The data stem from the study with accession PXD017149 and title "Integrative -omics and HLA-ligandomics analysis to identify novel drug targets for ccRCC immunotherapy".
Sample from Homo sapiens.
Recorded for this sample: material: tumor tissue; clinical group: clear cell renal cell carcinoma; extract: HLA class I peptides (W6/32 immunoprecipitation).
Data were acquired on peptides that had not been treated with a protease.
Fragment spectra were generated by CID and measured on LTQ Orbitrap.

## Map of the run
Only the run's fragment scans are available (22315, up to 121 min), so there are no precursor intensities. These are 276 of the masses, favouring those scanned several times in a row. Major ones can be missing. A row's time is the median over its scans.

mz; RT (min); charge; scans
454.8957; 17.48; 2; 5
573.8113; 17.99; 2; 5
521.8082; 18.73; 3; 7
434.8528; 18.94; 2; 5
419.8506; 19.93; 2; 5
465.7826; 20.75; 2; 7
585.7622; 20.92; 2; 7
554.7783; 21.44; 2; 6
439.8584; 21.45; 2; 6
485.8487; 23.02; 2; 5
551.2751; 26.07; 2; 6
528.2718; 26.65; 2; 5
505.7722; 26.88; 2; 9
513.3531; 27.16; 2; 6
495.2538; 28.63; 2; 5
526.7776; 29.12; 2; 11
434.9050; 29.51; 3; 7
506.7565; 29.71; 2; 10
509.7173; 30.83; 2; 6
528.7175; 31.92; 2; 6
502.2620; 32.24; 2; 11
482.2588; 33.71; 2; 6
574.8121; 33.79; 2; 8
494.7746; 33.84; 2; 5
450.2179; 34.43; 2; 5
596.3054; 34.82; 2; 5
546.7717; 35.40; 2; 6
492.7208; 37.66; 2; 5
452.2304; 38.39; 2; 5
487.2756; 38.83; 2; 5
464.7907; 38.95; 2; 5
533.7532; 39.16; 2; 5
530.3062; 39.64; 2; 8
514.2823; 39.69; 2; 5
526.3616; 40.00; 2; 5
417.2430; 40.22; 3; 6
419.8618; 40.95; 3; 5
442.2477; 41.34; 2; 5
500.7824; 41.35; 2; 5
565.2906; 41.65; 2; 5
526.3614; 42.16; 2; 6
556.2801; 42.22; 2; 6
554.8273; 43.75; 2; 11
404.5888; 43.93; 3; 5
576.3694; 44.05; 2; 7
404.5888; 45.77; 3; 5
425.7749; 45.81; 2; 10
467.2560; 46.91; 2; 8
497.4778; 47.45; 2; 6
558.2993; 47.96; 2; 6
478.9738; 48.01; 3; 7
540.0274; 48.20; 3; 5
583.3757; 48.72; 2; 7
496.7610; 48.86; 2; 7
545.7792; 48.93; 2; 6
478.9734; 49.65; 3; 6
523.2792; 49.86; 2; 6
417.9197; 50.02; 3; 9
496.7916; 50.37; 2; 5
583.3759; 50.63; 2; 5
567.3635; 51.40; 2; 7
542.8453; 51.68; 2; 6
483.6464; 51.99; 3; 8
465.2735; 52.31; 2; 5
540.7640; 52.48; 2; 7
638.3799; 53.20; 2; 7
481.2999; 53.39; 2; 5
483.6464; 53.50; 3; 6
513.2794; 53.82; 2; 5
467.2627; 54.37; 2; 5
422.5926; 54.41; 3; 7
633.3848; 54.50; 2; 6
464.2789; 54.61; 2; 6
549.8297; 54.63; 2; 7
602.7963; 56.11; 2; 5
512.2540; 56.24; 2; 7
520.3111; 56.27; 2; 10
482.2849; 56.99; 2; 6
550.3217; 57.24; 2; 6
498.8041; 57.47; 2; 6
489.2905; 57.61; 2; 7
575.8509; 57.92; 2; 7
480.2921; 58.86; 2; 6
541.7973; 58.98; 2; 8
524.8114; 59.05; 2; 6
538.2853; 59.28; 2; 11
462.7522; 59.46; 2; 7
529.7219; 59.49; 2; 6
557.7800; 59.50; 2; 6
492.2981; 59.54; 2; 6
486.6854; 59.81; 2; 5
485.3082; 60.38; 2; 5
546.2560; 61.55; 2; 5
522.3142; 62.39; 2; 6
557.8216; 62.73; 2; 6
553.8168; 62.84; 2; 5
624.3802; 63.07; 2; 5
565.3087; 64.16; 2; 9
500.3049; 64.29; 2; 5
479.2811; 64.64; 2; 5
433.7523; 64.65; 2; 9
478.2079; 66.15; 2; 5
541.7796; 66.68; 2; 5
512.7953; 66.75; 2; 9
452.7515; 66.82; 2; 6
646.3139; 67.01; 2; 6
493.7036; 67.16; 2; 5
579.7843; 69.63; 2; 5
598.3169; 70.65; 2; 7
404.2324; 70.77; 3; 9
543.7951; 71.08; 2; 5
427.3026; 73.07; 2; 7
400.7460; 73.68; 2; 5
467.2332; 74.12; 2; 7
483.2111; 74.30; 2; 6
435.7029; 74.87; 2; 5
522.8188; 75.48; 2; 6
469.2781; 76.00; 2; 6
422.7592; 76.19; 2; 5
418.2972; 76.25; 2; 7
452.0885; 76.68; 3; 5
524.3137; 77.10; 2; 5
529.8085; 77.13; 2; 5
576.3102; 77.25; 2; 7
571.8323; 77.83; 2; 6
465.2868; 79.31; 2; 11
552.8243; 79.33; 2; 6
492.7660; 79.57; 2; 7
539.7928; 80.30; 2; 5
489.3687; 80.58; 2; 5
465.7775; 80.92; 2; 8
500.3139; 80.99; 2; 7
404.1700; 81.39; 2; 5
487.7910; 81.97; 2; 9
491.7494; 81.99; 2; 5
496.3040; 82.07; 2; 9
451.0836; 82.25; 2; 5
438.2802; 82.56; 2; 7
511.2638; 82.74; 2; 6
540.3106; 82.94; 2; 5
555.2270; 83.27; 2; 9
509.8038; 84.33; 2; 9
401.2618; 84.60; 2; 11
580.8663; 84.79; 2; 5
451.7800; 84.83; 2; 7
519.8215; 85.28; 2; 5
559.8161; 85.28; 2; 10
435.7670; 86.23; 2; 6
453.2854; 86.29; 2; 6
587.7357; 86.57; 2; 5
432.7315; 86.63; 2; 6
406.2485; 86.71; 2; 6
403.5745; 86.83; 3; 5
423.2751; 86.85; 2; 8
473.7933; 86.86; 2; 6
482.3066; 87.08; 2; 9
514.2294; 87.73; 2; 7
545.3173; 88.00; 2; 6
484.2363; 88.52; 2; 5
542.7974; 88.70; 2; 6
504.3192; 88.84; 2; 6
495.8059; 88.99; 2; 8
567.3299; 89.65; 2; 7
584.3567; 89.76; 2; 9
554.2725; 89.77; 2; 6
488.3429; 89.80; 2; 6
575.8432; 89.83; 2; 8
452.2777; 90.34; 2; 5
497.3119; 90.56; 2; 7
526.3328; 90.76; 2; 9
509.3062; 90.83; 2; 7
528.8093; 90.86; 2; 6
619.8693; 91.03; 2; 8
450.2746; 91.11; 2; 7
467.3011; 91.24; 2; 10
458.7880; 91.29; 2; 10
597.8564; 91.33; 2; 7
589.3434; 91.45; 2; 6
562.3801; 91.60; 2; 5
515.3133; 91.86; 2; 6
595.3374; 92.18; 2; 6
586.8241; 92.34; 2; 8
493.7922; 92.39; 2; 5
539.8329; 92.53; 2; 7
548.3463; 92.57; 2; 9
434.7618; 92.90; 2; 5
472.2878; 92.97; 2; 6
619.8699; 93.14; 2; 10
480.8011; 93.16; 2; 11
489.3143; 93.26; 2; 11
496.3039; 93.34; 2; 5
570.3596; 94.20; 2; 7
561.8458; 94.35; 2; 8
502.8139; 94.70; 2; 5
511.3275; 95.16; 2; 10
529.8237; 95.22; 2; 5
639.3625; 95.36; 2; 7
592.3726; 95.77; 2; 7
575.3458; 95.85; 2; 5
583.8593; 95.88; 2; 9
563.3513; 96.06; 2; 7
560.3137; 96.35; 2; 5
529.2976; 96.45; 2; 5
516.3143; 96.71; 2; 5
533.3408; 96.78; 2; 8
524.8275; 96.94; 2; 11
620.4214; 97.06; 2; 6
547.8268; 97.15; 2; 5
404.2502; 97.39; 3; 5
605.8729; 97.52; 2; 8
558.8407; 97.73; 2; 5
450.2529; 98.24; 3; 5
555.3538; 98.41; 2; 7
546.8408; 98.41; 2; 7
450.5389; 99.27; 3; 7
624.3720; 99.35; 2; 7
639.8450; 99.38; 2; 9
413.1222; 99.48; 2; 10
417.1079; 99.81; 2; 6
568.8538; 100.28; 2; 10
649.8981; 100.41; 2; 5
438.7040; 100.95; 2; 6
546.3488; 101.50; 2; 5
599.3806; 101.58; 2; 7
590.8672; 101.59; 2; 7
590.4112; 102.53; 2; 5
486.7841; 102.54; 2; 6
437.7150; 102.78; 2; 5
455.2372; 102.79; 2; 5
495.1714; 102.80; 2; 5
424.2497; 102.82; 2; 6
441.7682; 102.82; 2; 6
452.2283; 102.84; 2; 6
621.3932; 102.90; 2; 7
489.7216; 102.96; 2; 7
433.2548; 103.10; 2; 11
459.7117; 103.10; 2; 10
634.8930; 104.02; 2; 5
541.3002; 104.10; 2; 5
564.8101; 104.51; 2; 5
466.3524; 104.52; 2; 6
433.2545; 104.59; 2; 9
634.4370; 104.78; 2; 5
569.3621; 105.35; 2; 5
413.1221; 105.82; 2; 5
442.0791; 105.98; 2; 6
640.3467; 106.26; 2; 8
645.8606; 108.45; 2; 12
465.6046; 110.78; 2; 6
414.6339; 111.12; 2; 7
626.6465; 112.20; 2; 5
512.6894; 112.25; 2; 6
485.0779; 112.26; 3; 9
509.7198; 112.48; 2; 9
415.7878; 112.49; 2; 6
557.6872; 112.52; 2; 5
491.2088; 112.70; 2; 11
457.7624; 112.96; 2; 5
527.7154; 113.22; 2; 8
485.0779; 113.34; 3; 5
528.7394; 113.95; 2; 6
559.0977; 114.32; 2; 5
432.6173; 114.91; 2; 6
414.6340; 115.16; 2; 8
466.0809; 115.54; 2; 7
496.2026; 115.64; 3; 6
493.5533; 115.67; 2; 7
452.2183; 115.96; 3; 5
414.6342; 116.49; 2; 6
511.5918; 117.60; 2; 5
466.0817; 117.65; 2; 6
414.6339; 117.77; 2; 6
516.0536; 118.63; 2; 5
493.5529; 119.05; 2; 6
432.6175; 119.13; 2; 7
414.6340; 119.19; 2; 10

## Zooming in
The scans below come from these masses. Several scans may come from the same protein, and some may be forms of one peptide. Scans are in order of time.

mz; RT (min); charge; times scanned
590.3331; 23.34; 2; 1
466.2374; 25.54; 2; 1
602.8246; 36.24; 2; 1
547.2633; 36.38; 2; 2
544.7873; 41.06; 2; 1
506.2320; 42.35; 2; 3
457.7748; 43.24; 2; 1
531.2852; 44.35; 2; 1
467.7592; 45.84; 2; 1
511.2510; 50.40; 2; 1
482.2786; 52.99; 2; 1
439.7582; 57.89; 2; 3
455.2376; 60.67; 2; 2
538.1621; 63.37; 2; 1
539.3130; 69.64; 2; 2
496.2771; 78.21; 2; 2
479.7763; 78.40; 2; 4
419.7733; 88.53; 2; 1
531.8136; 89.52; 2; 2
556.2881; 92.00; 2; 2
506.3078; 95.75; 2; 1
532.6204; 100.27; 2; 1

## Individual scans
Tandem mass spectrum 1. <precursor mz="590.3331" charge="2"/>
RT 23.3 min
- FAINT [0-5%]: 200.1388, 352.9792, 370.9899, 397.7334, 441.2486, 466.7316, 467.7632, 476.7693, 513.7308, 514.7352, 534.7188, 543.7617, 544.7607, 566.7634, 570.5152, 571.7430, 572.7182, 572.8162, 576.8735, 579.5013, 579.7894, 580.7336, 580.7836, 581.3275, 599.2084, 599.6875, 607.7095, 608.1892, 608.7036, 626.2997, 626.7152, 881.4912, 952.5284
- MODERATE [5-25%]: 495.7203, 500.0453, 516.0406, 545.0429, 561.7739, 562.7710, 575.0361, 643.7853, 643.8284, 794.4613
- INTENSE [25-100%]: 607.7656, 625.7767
Candidates:
* NIASPGTVHKR: fairly high, 90%
Protein: SNF-related serine/threonine-protein kinase (SNRK, Q9NRH2)
Ion assignments: 794.4613 y7, 397.7334 y7^2, 881.4912 y8 +S, 441.2486 y8^2, 952.5284 y9 +A, 476.7693 y9^2, 467.7632 y9-H2O^2, 200.1388 a2, 581.3275 precursor-H2O^2

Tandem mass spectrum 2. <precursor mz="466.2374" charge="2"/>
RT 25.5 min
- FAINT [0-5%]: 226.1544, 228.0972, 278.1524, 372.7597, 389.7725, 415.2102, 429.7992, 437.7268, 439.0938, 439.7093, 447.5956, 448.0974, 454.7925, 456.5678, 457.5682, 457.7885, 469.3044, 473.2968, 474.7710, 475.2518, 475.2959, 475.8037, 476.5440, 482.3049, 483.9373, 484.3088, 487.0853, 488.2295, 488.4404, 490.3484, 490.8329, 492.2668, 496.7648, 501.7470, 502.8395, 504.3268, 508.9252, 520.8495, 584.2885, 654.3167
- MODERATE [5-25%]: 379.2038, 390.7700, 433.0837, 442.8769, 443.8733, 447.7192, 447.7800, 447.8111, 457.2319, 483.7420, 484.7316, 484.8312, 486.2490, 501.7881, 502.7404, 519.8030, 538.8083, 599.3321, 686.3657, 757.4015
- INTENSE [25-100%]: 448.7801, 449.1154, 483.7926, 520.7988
Candidates:
* SSASLAHMK: fairly high, 90%
Protein: Apolipoprotein B-100 (APOB, P04114)
Ion assignments: 278.1524 y2 +MK, 415.2102 y3 +H, 486.2490 y4 +A, 599.3321 y5 +L, 686.3657 y6 +S, 757.4015 y7 +A, 379.2038 y7^2, 654.3167 b7, 228.0972 b3-H2O, 457.2319 precursor-H2O^2

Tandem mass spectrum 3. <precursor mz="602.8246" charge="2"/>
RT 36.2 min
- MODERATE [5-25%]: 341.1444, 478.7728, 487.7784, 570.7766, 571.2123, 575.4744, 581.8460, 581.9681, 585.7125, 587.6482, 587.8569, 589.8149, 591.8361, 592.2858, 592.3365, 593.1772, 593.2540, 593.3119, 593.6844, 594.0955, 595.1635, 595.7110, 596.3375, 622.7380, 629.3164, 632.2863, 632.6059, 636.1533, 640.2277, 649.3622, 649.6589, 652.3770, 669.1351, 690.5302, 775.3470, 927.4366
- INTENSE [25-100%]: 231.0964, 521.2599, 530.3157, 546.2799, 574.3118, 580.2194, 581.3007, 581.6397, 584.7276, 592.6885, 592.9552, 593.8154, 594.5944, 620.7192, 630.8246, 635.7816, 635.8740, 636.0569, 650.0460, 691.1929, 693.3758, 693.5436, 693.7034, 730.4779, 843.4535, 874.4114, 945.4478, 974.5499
Candidates:
* TEEDKTAVAKL: high, 99%
Protein: GTPase IMAP family member 8 (GIMAP8, Q8ND71)
Ion assignments: 730.4779 y7, 974.5499 y9 +ED, 487.7784 y9^2, 231.0964 b2 +TE, 775.3470 b7, 874.4114 b8 +V, 945.4478 b9 +A, 478.7728 y9-H2O^2, 927.4366 b9-H2O, 593.8154 precursor-H2O^2

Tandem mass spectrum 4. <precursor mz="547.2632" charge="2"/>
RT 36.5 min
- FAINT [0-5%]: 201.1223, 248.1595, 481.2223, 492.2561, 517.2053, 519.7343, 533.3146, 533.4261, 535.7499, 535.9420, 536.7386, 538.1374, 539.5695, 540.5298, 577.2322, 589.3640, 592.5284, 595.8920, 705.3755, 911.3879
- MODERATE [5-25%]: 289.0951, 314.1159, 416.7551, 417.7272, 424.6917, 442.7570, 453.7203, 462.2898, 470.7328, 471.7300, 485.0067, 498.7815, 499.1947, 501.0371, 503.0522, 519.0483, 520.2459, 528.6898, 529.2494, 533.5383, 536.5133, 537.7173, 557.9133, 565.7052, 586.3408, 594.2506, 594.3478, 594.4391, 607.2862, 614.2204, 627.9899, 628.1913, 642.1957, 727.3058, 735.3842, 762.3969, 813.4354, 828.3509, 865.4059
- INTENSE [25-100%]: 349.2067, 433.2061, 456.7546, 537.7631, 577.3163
Candidates:
* EVCGQDITTK: high, 99%
Protein: Serine/threonine-protein phosphatase 2A 65 kDa regulatory subunit A alpha isoform (PPP2R1A, P30153)
Ion assignments: 248.1595 y2 +TK, 349.2067 y3 +T, 462.2898 y4 +I, 577.3163 y5 +D, 705.3755 y6 +Q, 762.3969 y7 +G, 865.4059 y8 +C, 433.2061 y8^2, 517.2053 b5, 424.6917 y8-NH3^2, 314.1159 b3-H2O, 499.1947 b5-H2O, 614.2204 b6-H2O, 727.3058 b7-H2O, 828.3509 b8-H2O, 201.1223 a2, 289.0951 int(CGQ)

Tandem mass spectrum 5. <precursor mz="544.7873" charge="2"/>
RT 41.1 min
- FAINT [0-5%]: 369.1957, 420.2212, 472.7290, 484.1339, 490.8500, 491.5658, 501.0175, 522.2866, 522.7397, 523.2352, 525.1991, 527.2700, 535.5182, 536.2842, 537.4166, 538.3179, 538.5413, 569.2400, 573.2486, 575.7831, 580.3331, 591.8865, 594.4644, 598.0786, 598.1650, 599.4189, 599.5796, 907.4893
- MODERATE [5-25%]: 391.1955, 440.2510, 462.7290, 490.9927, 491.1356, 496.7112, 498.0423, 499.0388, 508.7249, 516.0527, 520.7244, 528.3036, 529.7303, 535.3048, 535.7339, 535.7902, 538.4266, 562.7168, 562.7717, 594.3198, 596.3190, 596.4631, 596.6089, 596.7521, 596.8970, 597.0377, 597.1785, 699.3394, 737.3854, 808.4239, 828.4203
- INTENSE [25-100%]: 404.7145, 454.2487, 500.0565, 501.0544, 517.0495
Candidates:
* GLARHAMAVY: low, 40%
Protein: Pre-mRNA-splicing factor SYF1 (XAB2, Q9HCS7), if the peptide is right
Ion assignments: 535.3048 b5, 737.3854 b7 +AM, 369.1957 b7^2, 808.4239 b8 +A, 404.7145 b8^2, 907.4893 b9 +V, 454.2487 b9^2

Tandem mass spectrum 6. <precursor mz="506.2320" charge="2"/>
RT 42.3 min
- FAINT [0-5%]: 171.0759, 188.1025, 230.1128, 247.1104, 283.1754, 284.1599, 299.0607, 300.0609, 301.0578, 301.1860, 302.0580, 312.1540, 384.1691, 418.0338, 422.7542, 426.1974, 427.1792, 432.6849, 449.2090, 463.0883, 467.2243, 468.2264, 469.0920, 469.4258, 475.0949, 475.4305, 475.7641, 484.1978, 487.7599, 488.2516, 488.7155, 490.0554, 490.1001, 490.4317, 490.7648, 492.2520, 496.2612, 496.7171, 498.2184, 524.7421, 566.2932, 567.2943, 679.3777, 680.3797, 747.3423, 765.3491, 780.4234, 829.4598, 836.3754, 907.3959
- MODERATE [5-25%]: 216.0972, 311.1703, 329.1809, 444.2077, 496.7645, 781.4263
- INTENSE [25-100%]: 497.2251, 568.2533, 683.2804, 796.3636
Candidates:
* NTIDPSHPM: high, 99%
Protein: Alanine--tRNA ligase, cytoplasmic (AARS1, P49588)
Ion assignments: 247.1104 y2 +PM, 384.1691 y3 +H, 568.2533 y5 +PS, 683.2804 y6 +D, 796.3636 y7 +I, 449.2090 y8^2 +T, 216.0972 b2 +NT, 329.1809 b3 +I, 444.2077 b4 +D, 765.3491 b7 +PSH, 311.1703 b3-H2O, 312.1540 b3-NH3, 426.1974 b4-H2O, 427.1792 b4-NH3, 747.3423 b7-H2O, 188.1025 a2, 301.1860 a3, 497.2251 precursor-H2O^2

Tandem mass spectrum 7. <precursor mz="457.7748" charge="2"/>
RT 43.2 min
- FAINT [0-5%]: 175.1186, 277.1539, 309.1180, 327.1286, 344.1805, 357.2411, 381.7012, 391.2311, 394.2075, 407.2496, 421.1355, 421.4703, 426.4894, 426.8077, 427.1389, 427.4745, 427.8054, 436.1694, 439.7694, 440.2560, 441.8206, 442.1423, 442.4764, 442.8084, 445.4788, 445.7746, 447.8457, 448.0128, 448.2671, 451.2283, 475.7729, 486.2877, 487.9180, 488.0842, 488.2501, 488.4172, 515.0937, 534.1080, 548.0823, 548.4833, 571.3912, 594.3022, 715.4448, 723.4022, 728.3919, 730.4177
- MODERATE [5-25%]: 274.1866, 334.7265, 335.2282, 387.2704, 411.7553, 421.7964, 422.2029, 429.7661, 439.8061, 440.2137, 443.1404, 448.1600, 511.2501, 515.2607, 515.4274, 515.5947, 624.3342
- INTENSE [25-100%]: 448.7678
Candidates:
* QAGSIAIVR: high, 99%
Protein: Mixed lineage kinase domain-like protein (MLKL, Q8NB16)
Ion assignments: 175.1186 y1 +R, 274.1866 y2 +V, 387.2704 y3 +I, 571.3912 y5 +IA, 715.4448 y7 +GS, 327.1286 b4-NH3, 440.2137 b5-NH3, 511.2501 b6-NH3, 624.3342 b7-NH3, 723.4022 b8-NH3, 448.7678 precursor-H2O^2

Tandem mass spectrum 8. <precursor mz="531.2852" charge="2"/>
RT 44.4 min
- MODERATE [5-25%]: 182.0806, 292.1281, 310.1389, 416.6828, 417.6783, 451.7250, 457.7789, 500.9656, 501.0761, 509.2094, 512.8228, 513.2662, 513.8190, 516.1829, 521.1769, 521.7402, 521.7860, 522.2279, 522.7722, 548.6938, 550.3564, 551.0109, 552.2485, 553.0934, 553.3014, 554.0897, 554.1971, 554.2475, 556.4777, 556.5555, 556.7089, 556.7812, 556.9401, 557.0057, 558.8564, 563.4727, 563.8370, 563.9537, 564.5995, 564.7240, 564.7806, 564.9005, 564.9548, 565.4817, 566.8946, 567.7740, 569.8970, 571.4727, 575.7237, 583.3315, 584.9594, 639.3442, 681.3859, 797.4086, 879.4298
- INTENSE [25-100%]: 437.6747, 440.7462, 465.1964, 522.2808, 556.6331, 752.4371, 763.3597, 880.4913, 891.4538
Candidates:
* AVKPDQIQY: high, 99%
Protein: Gap junction gamma-1 protein (GJC1, P36383)
Ion assignments: 182.0806 y1 +Y, 310.1389 y2 +Q, 763.3597 y6, 891.4538 y7 +K, 639.3442 b6, 880.4913 b8 +IQ, 440.7462 b8^2, 292.1281 y2-H2O, 522.2808 precursor-H2O^2, 522.7722 precursor-NH3^2

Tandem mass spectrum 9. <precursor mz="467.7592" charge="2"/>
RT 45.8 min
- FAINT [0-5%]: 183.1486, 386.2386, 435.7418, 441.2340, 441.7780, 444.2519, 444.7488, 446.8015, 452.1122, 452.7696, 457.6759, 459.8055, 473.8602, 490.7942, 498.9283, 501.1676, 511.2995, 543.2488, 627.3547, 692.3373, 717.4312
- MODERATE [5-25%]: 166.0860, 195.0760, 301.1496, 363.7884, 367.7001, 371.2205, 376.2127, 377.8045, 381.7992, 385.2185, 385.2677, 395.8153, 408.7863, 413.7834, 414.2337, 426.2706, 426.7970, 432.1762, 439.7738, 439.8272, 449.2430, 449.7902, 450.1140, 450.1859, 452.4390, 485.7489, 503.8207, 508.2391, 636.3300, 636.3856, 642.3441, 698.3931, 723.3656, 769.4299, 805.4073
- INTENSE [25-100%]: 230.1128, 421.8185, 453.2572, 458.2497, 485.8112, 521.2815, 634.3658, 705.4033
Candidates:
* TQALGRAAF: high, 99%
Protein: Galectin-3-binding protein (LGALS3BP, Q08380)
Ion assignments: 166.0860 y1 +F, 521.2815 y5, 634.3658 y6 +L, 705.4033 y7 +A, 230.1128 b2 +TQ, 301.1496 b3 +A, 414.2337 b4 +L, 627.3547 b6 +GR, 698.3931 b7 +A, 769.4299 b8 +A, 385.2185 b8^2, 376.2127 b8-H2O^2, 386.2386 a4

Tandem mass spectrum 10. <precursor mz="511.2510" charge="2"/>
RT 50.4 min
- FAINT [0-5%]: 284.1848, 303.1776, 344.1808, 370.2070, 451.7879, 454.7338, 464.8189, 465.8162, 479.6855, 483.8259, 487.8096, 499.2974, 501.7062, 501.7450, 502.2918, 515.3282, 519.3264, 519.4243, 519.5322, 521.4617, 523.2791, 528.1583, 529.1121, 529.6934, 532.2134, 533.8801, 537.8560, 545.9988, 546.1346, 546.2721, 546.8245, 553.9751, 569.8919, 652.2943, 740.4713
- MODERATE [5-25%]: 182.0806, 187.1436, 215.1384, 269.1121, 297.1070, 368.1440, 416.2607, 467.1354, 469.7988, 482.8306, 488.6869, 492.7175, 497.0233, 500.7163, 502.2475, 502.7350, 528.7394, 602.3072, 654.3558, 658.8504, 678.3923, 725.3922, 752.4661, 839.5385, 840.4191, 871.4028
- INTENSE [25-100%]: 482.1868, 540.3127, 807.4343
Candidates:
* IQQGLNADY: high, 99%
Protein: CD99 antigen-like protein 2 (CD99L2, Q8TCZ2)
Ion assignments: 182.0806 y1 +Y, 297.1070 y2 +D, 368.1440 y3 +A, 482.1868 y4 +N, 652.2943 y6 +GL, 370.2070 b3 +IQQ, 540.3127 b5 +GL, 654.3558 b6 +N, 725.3922 b7 +A, 840.4191 b8 +D, 502.2475 precursor-H2O^2, 502.7350 precursor-NH3^2

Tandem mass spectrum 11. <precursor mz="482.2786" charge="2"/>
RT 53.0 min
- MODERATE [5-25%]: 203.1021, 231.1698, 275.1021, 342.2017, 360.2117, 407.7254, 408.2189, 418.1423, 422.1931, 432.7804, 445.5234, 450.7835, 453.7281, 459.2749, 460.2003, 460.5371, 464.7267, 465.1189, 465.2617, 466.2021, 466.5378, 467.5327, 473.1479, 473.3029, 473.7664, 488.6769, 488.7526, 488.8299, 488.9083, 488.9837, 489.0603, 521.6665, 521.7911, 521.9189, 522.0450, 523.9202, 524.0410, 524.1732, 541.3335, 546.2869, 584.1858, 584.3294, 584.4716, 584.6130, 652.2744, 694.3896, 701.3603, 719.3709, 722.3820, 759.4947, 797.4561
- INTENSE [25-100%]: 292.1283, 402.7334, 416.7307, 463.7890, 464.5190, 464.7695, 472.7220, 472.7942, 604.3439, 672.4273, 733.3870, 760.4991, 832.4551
Candidates:
* YQKAIEVL: high, 99%
Protein: Pre-mRNA-splicing factor SYF1 (XAB2, Q9HCS7)
Ion assignments: 231.1698 y2 +VL, 360.2117 y3 +E, 672.4273 y6 +KAI, 292.1283 b2 +YQ, 604.3439 b5 +KAI, 733.3870 b6 +E, 832.4551 b7 +V, 416.7307 b7^2, 342.2017 y3-H2O, 275.1021 b2-NH3, 407.7254 b7-H2O^2, 408.2189 b7-NH3^2, 473.7664 precursor-NH3^2

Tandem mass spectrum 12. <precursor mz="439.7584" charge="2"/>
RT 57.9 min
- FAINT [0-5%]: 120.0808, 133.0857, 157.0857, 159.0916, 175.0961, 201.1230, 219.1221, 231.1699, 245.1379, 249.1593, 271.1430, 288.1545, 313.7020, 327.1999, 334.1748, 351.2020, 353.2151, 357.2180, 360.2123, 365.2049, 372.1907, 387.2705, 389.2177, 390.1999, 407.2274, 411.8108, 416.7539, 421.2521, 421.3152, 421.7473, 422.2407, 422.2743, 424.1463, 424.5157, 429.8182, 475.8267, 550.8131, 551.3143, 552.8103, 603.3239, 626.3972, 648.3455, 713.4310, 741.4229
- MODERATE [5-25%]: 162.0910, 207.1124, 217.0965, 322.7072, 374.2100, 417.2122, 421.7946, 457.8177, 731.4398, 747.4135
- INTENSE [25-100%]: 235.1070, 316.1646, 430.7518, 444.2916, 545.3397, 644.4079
Candidates:
* FSVTGRVL: high, 99%
Protein: BOS complex subunit NOMO1 (NOMO1, Q15155) (or a close relative)
Ion assignments: 231.1699 y2 +VL, 387.2705 y3 +R, 444.2916 y4 +G, 545.3397 y5 +T, 644.4079 y6 +V, 322.7072 y6^2, 731.4398 y7 +S, 235.1070 b2 +FS, 334.1748 b3 +V, 648.3455 b6 +TGR, 747.4135 b7 +V, 374.2100 b7^2, 626.3972 y6-H2O, 313.7020 y6-H2O^2, 713.4310 y7-H2O, 357.2180 y7-H2O^2, 217.0965 b2-H2O, 316.1646 b3-H2O, 417.2122 b4-H2O, 365.2049 b7-H2O^2, 207.1124 a2, 430.7518 precursor-H2O^2, 201.1230 int(VT), 288.1545 int(SVT), 120.0808 imm(F)

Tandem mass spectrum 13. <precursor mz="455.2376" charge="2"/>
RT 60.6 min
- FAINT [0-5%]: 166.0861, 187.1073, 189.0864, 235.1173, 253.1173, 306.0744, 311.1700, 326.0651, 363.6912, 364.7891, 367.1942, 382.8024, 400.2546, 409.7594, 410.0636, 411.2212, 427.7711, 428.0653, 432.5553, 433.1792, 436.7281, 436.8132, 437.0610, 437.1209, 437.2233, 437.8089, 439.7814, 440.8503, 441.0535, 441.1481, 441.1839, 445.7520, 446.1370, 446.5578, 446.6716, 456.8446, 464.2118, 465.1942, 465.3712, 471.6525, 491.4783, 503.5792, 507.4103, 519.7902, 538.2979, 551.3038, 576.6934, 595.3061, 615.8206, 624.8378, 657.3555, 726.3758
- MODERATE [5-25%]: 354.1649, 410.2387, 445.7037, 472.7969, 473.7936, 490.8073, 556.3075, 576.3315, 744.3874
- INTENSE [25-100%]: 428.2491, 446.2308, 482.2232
Candidates:
* VSAGIQTSF: high, 99%
Protein: Probable ATP-dependent RNA helicase DDX5 (DDX5, P17844)
Ion assignments: 166.0861 y1 +F, 253.1173 y2 +S, 354.1649 y3 +T, 482.2232 y4 +Q, 595.3061 y5 +I, 187.1073 b2 +VS, 428.2491 b5 +AGI, 556.3075 b6 +Q, 657.3555 b7 +T, 744.3874 b8 +S, 464.2118 y4-H2O, 465.1942 y4-NH3, 410.2387 b5-H2O, 538.2979 b6-H2O, 726.3758 b8-H2O, 400.2546 a5, 446.2308 precursor-H2O^2, 189.0864 int(TS)

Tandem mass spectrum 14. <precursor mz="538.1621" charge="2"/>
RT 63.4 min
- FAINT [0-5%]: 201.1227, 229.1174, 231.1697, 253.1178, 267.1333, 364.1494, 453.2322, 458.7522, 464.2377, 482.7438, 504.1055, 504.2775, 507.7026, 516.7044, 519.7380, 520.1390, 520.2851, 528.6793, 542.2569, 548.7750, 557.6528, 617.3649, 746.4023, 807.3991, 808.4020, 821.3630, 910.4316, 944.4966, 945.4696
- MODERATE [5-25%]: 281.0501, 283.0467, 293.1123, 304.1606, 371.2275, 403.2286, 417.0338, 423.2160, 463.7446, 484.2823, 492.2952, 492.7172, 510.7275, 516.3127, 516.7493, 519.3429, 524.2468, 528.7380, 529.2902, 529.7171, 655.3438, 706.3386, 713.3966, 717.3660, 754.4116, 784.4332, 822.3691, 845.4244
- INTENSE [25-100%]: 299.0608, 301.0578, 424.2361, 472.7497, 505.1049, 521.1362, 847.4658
Candidates: no confident match

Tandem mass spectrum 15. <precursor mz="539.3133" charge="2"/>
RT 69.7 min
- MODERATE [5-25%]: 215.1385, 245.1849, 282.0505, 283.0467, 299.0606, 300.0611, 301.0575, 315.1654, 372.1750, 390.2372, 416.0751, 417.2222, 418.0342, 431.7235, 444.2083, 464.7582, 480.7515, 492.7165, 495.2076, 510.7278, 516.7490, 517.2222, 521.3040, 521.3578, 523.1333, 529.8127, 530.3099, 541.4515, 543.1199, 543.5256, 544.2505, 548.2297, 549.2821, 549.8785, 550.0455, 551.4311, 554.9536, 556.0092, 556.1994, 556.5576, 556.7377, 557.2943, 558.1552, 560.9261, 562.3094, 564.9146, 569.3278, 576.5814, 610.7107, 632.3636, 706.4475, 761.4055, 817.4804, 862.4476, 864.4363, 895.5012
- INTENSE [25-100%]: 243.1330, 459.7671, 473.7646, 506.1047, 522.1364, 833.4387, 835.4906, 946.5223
Candidates:
* LEEGKYLIL: high, 99%
Protein: Eukaryotic translation initiation factor 3 subunit D (EIF3D, O15371)
Ion assignments: 245.1849 y2 +IL, 706.4475 y6, 835.4906 y7 +E, 243.1330 b2 +LE, 372.1750 b3 +E, 557.2943 b5 +GK, 833.4387 b7 +YL, 417.2222 b7^2, 946.5223 b8 +I, 473.7646 b8^2, 817.4804 y7-H2O, 464.7582 b8-H2O^2, 215.1385 a2, 530.3099 precursor-H2O^2, 315.1654 int(EGK), 390.2372 int(YLI), 444.2083 int(EEGK)

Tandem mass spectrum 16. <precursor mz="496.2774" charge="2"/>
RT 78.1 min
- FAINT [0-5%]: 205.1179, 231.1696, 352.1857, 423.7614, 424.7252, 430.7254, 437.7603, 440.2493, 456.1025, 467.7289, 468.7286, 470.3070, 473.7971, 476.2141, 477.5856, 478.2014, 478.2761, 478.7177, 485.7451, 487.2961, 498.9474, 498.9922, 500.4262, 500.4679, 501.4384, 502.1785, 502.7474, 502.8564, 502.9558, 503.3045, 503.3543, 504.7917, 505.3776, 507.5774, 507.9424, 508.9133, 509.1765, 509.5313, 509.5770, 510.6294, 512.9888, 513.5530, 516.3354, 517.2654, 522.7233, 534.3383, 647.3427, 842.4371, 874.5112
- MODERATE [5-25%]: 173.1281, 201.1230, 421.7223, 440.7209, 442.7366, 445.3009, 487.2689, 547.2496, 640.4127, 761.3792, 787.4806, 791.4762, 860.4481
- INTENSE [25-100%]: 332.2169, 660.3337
Candidates:
* FAQEALTVL: high, 99%
Protein: Serine/threonine-protein phosphatase 2A 65 kDa regulatory subunit A alpha isoform (PPP2R1A, P30153)
Ion assignments: 231.1696 y2 +VL, 332.2169 y3 +T, 445.3009 y4 +L, 516.3354 y5 +A, 476.2141 b4, 547.2496 b5 +A, 660.3337 b6 +L, 761.3792 b7 +T, 860.4481 b8 +V, 842.4371 b8-H2O, 487.2689 precursor-H2O^2, 173.1281 int(TV-CO), 201.1230 int(TV)

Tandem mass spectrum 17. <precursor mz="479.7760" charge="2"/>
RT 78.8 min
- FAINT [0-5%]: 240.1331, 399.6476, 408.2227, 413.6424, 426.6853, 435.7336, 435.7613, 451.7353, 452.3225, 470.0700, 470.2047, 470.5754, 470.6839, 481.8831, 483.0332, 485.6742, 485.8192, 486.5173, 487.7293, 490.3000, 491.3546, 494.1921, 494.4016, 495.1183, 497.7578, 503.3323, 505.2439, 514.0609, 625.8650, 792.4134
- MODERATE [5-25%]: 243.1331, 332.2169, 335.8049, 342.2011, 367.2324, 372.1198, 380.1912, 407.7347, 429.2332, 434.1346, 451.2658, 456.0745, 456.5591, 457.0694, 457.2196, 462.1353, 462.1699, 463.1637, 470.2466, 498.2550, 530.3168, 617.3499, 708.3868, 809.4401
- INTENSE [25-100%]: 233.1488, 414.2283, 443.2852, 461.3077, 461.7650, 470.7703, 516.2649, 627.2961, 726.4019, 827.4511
Candidates:
* IEVSSPITL: high, 99%
Protein: Apolipoprotein B-100 (APOB, P04114)
Ion assignments: 233.1488 y2 +TL, 443.2852 y4 +PI, 530.3168 y5 +S, 617.3499 y6 +S, 243.1331 b2 +IE, 342.2011 b3 +V, 429.2332 b4 +S, 516.2649 b5 +S, 726.4019 b7 +PI, 827.4511 b8 +T, 498.2550 b5-H2O, 708.3868 b7-H2O, 809.4401 b8-H2O, 470.7703 precursor-H2O^2

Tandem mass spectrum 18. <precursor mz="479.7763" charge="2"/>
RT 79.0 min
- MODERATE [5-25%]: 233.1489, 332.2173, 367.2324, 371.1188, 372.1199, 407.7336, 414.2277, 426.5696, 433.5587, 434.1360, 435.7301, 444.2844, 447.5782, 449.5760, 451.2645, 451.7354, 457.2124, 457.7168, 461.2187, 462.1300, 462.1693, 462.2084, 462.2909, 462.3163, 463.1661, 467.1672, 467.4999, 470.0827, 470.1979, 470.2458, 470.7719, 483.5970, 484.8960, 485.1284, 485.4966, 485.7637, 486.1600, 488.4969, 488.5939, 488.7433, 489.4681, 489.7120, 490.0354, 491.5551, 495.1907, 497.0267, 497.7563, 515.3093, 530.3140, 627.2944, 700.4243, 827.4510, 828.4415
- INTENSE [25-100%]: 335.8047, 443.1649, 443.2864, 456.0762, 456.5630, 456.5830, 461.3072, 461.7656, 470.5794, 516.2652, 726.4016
The same precursor as scan 17 and at about the same time. Shared peaks include scan 17's b5, b7, b8, y2, y4 and y5.
Candidates:
* IEVSSPITL: high, 99%
Protein: Apolipoprotein B-100 (APOB, P04114)
Ion assignments: 233.1489 y2 +TL, 443.2864 y4 +PI, 530.3140 y5 +S, 516.2652 b5, 726.4016 b7 +PI, 827.4510 b8 +T, 470.7719 precursor-H2O^2

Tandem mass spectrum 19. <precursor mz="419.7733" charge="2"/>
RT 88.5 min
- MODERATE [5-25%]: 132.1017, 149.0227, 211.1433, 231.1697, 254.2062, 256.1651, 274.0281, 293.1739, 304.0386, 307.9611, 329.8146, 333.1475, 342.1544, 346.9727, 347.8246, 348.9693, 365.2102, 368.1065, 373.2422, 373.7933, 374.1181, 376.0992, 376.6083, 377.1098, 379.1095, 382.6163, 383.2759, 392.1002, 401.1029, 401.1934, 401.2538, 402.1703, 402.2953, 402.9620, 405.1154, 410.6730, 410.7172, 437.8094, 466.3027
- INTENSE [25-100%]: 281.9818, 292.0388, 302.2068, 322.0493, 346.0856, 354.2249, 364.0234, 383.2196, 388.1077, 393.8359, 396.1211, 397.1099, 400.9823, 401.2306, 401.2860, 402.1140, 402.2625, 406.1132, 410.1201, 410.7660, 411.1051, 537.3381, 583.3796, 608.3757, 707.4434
Candidates:
* AAIPIAAVL: high, 99%
Protein: ATP-binding cassette sub-family C member 9 (ABCC9, O60706)
Ion assignments: 132.1017 y1 +L, 231.1697 y2 +V, 302.2068 y3 +A, 373.2422 y4 +A, 583.3796 y6 +PI, 256.1651 b3 +AAI, 466.3027 b5 +PI, 537.3381 b6 +A, 608.3757 b7 +A, 707.4434 b8 +V, 410.7660 precursor-H2O^2

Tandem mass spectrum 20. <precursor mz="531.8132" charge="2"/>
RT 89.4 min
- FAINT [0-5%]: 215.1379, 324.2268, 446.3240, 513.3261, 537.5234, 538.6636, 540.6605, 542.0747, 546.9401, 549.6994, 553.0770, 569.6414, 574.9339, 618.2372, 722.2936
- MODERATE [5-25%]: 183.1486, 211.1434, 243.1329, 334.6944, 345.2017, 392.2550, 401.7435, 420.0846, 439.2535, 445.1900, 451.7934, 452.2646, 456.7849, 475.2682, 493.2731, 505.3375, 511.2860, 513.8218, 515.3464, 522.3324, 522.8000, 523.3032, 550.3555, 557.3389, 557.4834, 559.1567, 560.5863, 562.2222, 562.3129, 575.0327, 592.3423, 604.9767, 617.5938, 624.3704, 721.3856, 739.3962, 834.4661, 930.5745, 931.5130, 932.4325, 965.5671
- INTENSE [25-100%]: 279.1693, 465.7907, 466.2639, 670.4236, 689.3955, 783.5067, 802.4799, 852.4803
Candidates:
* PLLDLHIEL: high, 99%
Protein: CASP8 and FADD-like apoptosis regulator (CFLAR, O15519)
Ion assignments: 511.2860 y4, 624.3704 y5 +L, 739.3962 y6 +D, 852.4803 y7 +L, 965.5671 y8 +L, 211.1434 b2 +PL, 324.2268 b3 +L, 439.2535 b4 +D, 689.3955 b6 +LH, 345.2017 b6^2, 802.4799 b7 +I, 401.7435 b7^2, 931.5130 b8 +E, 466.2639 b8^2, 243.1329 y2-H2O, 493.2731 y4-H2O, 721.3856 y6-H2O, 834.4661 y7-H2O, 183.1486 a2, 523.3032 precursor-NH3^2

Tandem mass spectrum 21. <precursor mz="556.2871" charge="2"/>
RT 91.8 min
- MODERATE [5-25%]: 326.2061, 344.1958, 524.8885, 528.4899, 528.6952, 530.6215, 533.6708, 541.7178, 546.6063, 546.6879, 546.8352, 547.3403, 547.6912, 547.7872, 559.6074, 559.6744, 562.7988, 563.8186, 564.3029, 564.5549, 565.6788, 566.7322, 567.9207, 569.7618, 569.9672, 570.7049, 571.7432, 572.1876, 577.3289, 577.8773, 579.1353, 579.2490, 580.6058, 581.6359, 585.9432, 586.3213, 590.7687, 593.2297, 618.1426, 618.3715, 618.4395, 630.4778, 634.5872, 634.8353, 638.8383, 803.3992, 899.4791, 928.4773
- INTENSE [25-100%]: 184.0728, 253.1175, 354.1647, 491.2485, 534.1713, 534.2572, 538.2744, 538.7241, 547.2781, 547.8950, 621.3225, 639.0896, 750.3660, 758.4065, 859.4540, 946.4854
Candidates:
* FTIEGPLTSF: high, 99%
Protein: Apolipoprotein B-100 (APOB, P04114)
Ion assignments: 253.1175 y2 +SF, 354.1647 y3 +T, 564.3029 y5 +PL, 621.3225 y6 +G, 750.3660 y7 +E, 491.2485 b4, 758.4065 b7 +GPL, 859.4540 b8 +T, 946.4854 b9 +S, 344.1958 b3-H2O, 928.4773 b9-H2O, 547.2781 precursor-H2O^2

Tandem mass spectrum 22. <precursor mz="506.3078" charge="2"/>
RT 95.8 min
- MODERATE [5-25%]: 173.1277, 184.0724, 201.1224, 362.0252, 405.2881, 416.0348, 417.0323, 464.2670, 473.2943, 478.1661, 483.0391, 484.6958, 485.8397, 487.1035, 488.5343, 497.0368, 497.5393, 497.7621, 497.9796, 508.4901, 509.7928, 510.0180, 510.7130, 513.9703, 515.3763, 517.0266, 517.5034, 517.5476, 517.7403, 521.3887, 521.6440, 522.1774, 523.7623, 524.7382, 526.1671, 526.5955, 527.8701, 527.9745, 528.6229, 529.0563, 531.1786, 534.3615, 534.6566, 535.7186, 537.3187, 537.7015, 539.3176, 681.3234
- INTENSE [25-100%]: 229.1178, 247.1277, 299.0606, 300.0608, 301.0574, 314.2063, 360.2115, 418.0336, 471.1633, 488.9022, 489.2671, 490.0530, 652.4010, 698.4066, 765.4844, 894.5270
Candidates:
* SLLPQLIEV: high, 99%
Protein: Apolipoprotein B-100 (APOB, P04114)
Ion assignments: 247.1277 y2 +EV, 360.2115 y3 +I, 473.2943 y4 +L, 698.4066 y6 +PQ, 201.1224 b2 +SL, 314.2063 b3 +L, 539.3176 b5 +PQ, 652.4010 b6 +L, 765.4844 b7 +I, 894.5270 b8 +E, 229.1178 y2-H2O, 173.1277 a2

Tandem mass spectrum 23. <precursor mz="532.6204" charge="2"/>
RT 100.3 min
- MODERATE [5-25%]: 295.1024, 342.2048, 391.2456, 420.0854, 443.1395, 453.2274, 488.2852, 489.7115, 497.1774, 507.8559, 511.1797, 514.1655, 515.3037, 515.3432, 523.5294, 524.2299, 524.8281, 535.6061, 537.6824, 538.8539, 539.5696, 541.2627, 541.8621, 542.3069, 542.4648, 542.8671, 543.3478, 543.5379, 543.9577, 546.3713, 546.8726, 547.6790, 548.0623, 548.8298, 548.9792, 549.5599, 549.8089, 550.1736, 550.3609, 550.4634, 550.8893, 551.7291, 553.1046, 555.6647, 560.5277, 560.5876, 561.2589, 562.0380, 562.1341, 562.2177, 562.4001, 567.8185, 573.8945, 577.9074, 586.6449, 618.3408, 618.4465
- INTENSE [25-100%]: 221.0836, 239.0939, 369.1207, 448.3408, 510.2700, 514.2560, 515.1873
Candidates: no peptide assigned

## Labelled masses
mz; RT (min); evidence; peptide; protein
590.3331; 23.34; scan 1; NIASPGTVHKR; SNRK
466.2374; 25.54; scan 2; SSASLAHMK; APOB
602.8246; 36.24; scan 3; TEEDKTAVAKL; GIMAP8
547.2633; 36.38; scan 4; EVCGQDITTK; PPP2R1A
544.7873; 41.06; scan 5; GLARHAMAVY (only a guess); XAB2, if the peptide is right
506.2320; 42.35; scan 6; NTIDPSHPM; AARS1
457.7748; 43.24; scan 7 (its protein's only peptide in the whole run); QAGSIAIVR; MLKL (rests on one peptide)
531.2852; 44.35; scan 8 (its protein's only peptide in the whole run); AVKPDQIQY; GJC1 (rests on one peptide)
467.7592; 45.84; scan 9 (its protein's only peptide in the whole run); TQALGRAAF; LGALS3BP (rests on one peptide)
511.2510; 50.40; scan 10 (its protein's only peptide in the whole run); IQQGLNADY; CD99L2 (rests on one peptide)
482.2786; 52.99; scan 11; YQKAIEVL; XAB2
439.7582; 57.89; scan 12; FSVTGRVL; NOMO1 (or a close relative)
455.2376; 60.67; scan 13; VSAGIQTSF; DDX5
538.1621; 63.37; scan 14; unknown; -
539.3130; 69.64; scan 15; LEEGKYLIL; EIF3D
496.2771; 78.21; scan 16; FAQEALTVL; PPP2R1A
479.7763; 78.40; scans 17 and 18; IEVSSPITL; APOB
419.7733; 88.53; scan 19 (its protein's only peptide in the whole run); AAIPIAAVL; ABCC9 (rests on one peptide)
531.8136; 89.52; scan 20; PLLDLHIEL; CFLAR
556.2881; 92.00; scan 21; FTIEGPLTSF; APOB
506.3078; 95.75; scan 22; SLLPQLIEV; APOB
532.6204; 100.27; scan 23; unknown; -

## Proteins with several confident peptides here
- Scans 2, 17, 18, 21 and 22: 4 peptides of Apolipoprotein B-100 (APOB, P04114). These scans cover residues 365-379, 2501-2509 and 2948-2957 of its 4563 residues.
- Scans 4 and 16: 2 peptides of Serine/threonine-protein phosphatase 2A 65 kDa regulatory subunit A alpha isoform (PPP2R1A, P30153). These scans cover residues 510-519 and 578-586 of its 589 residues.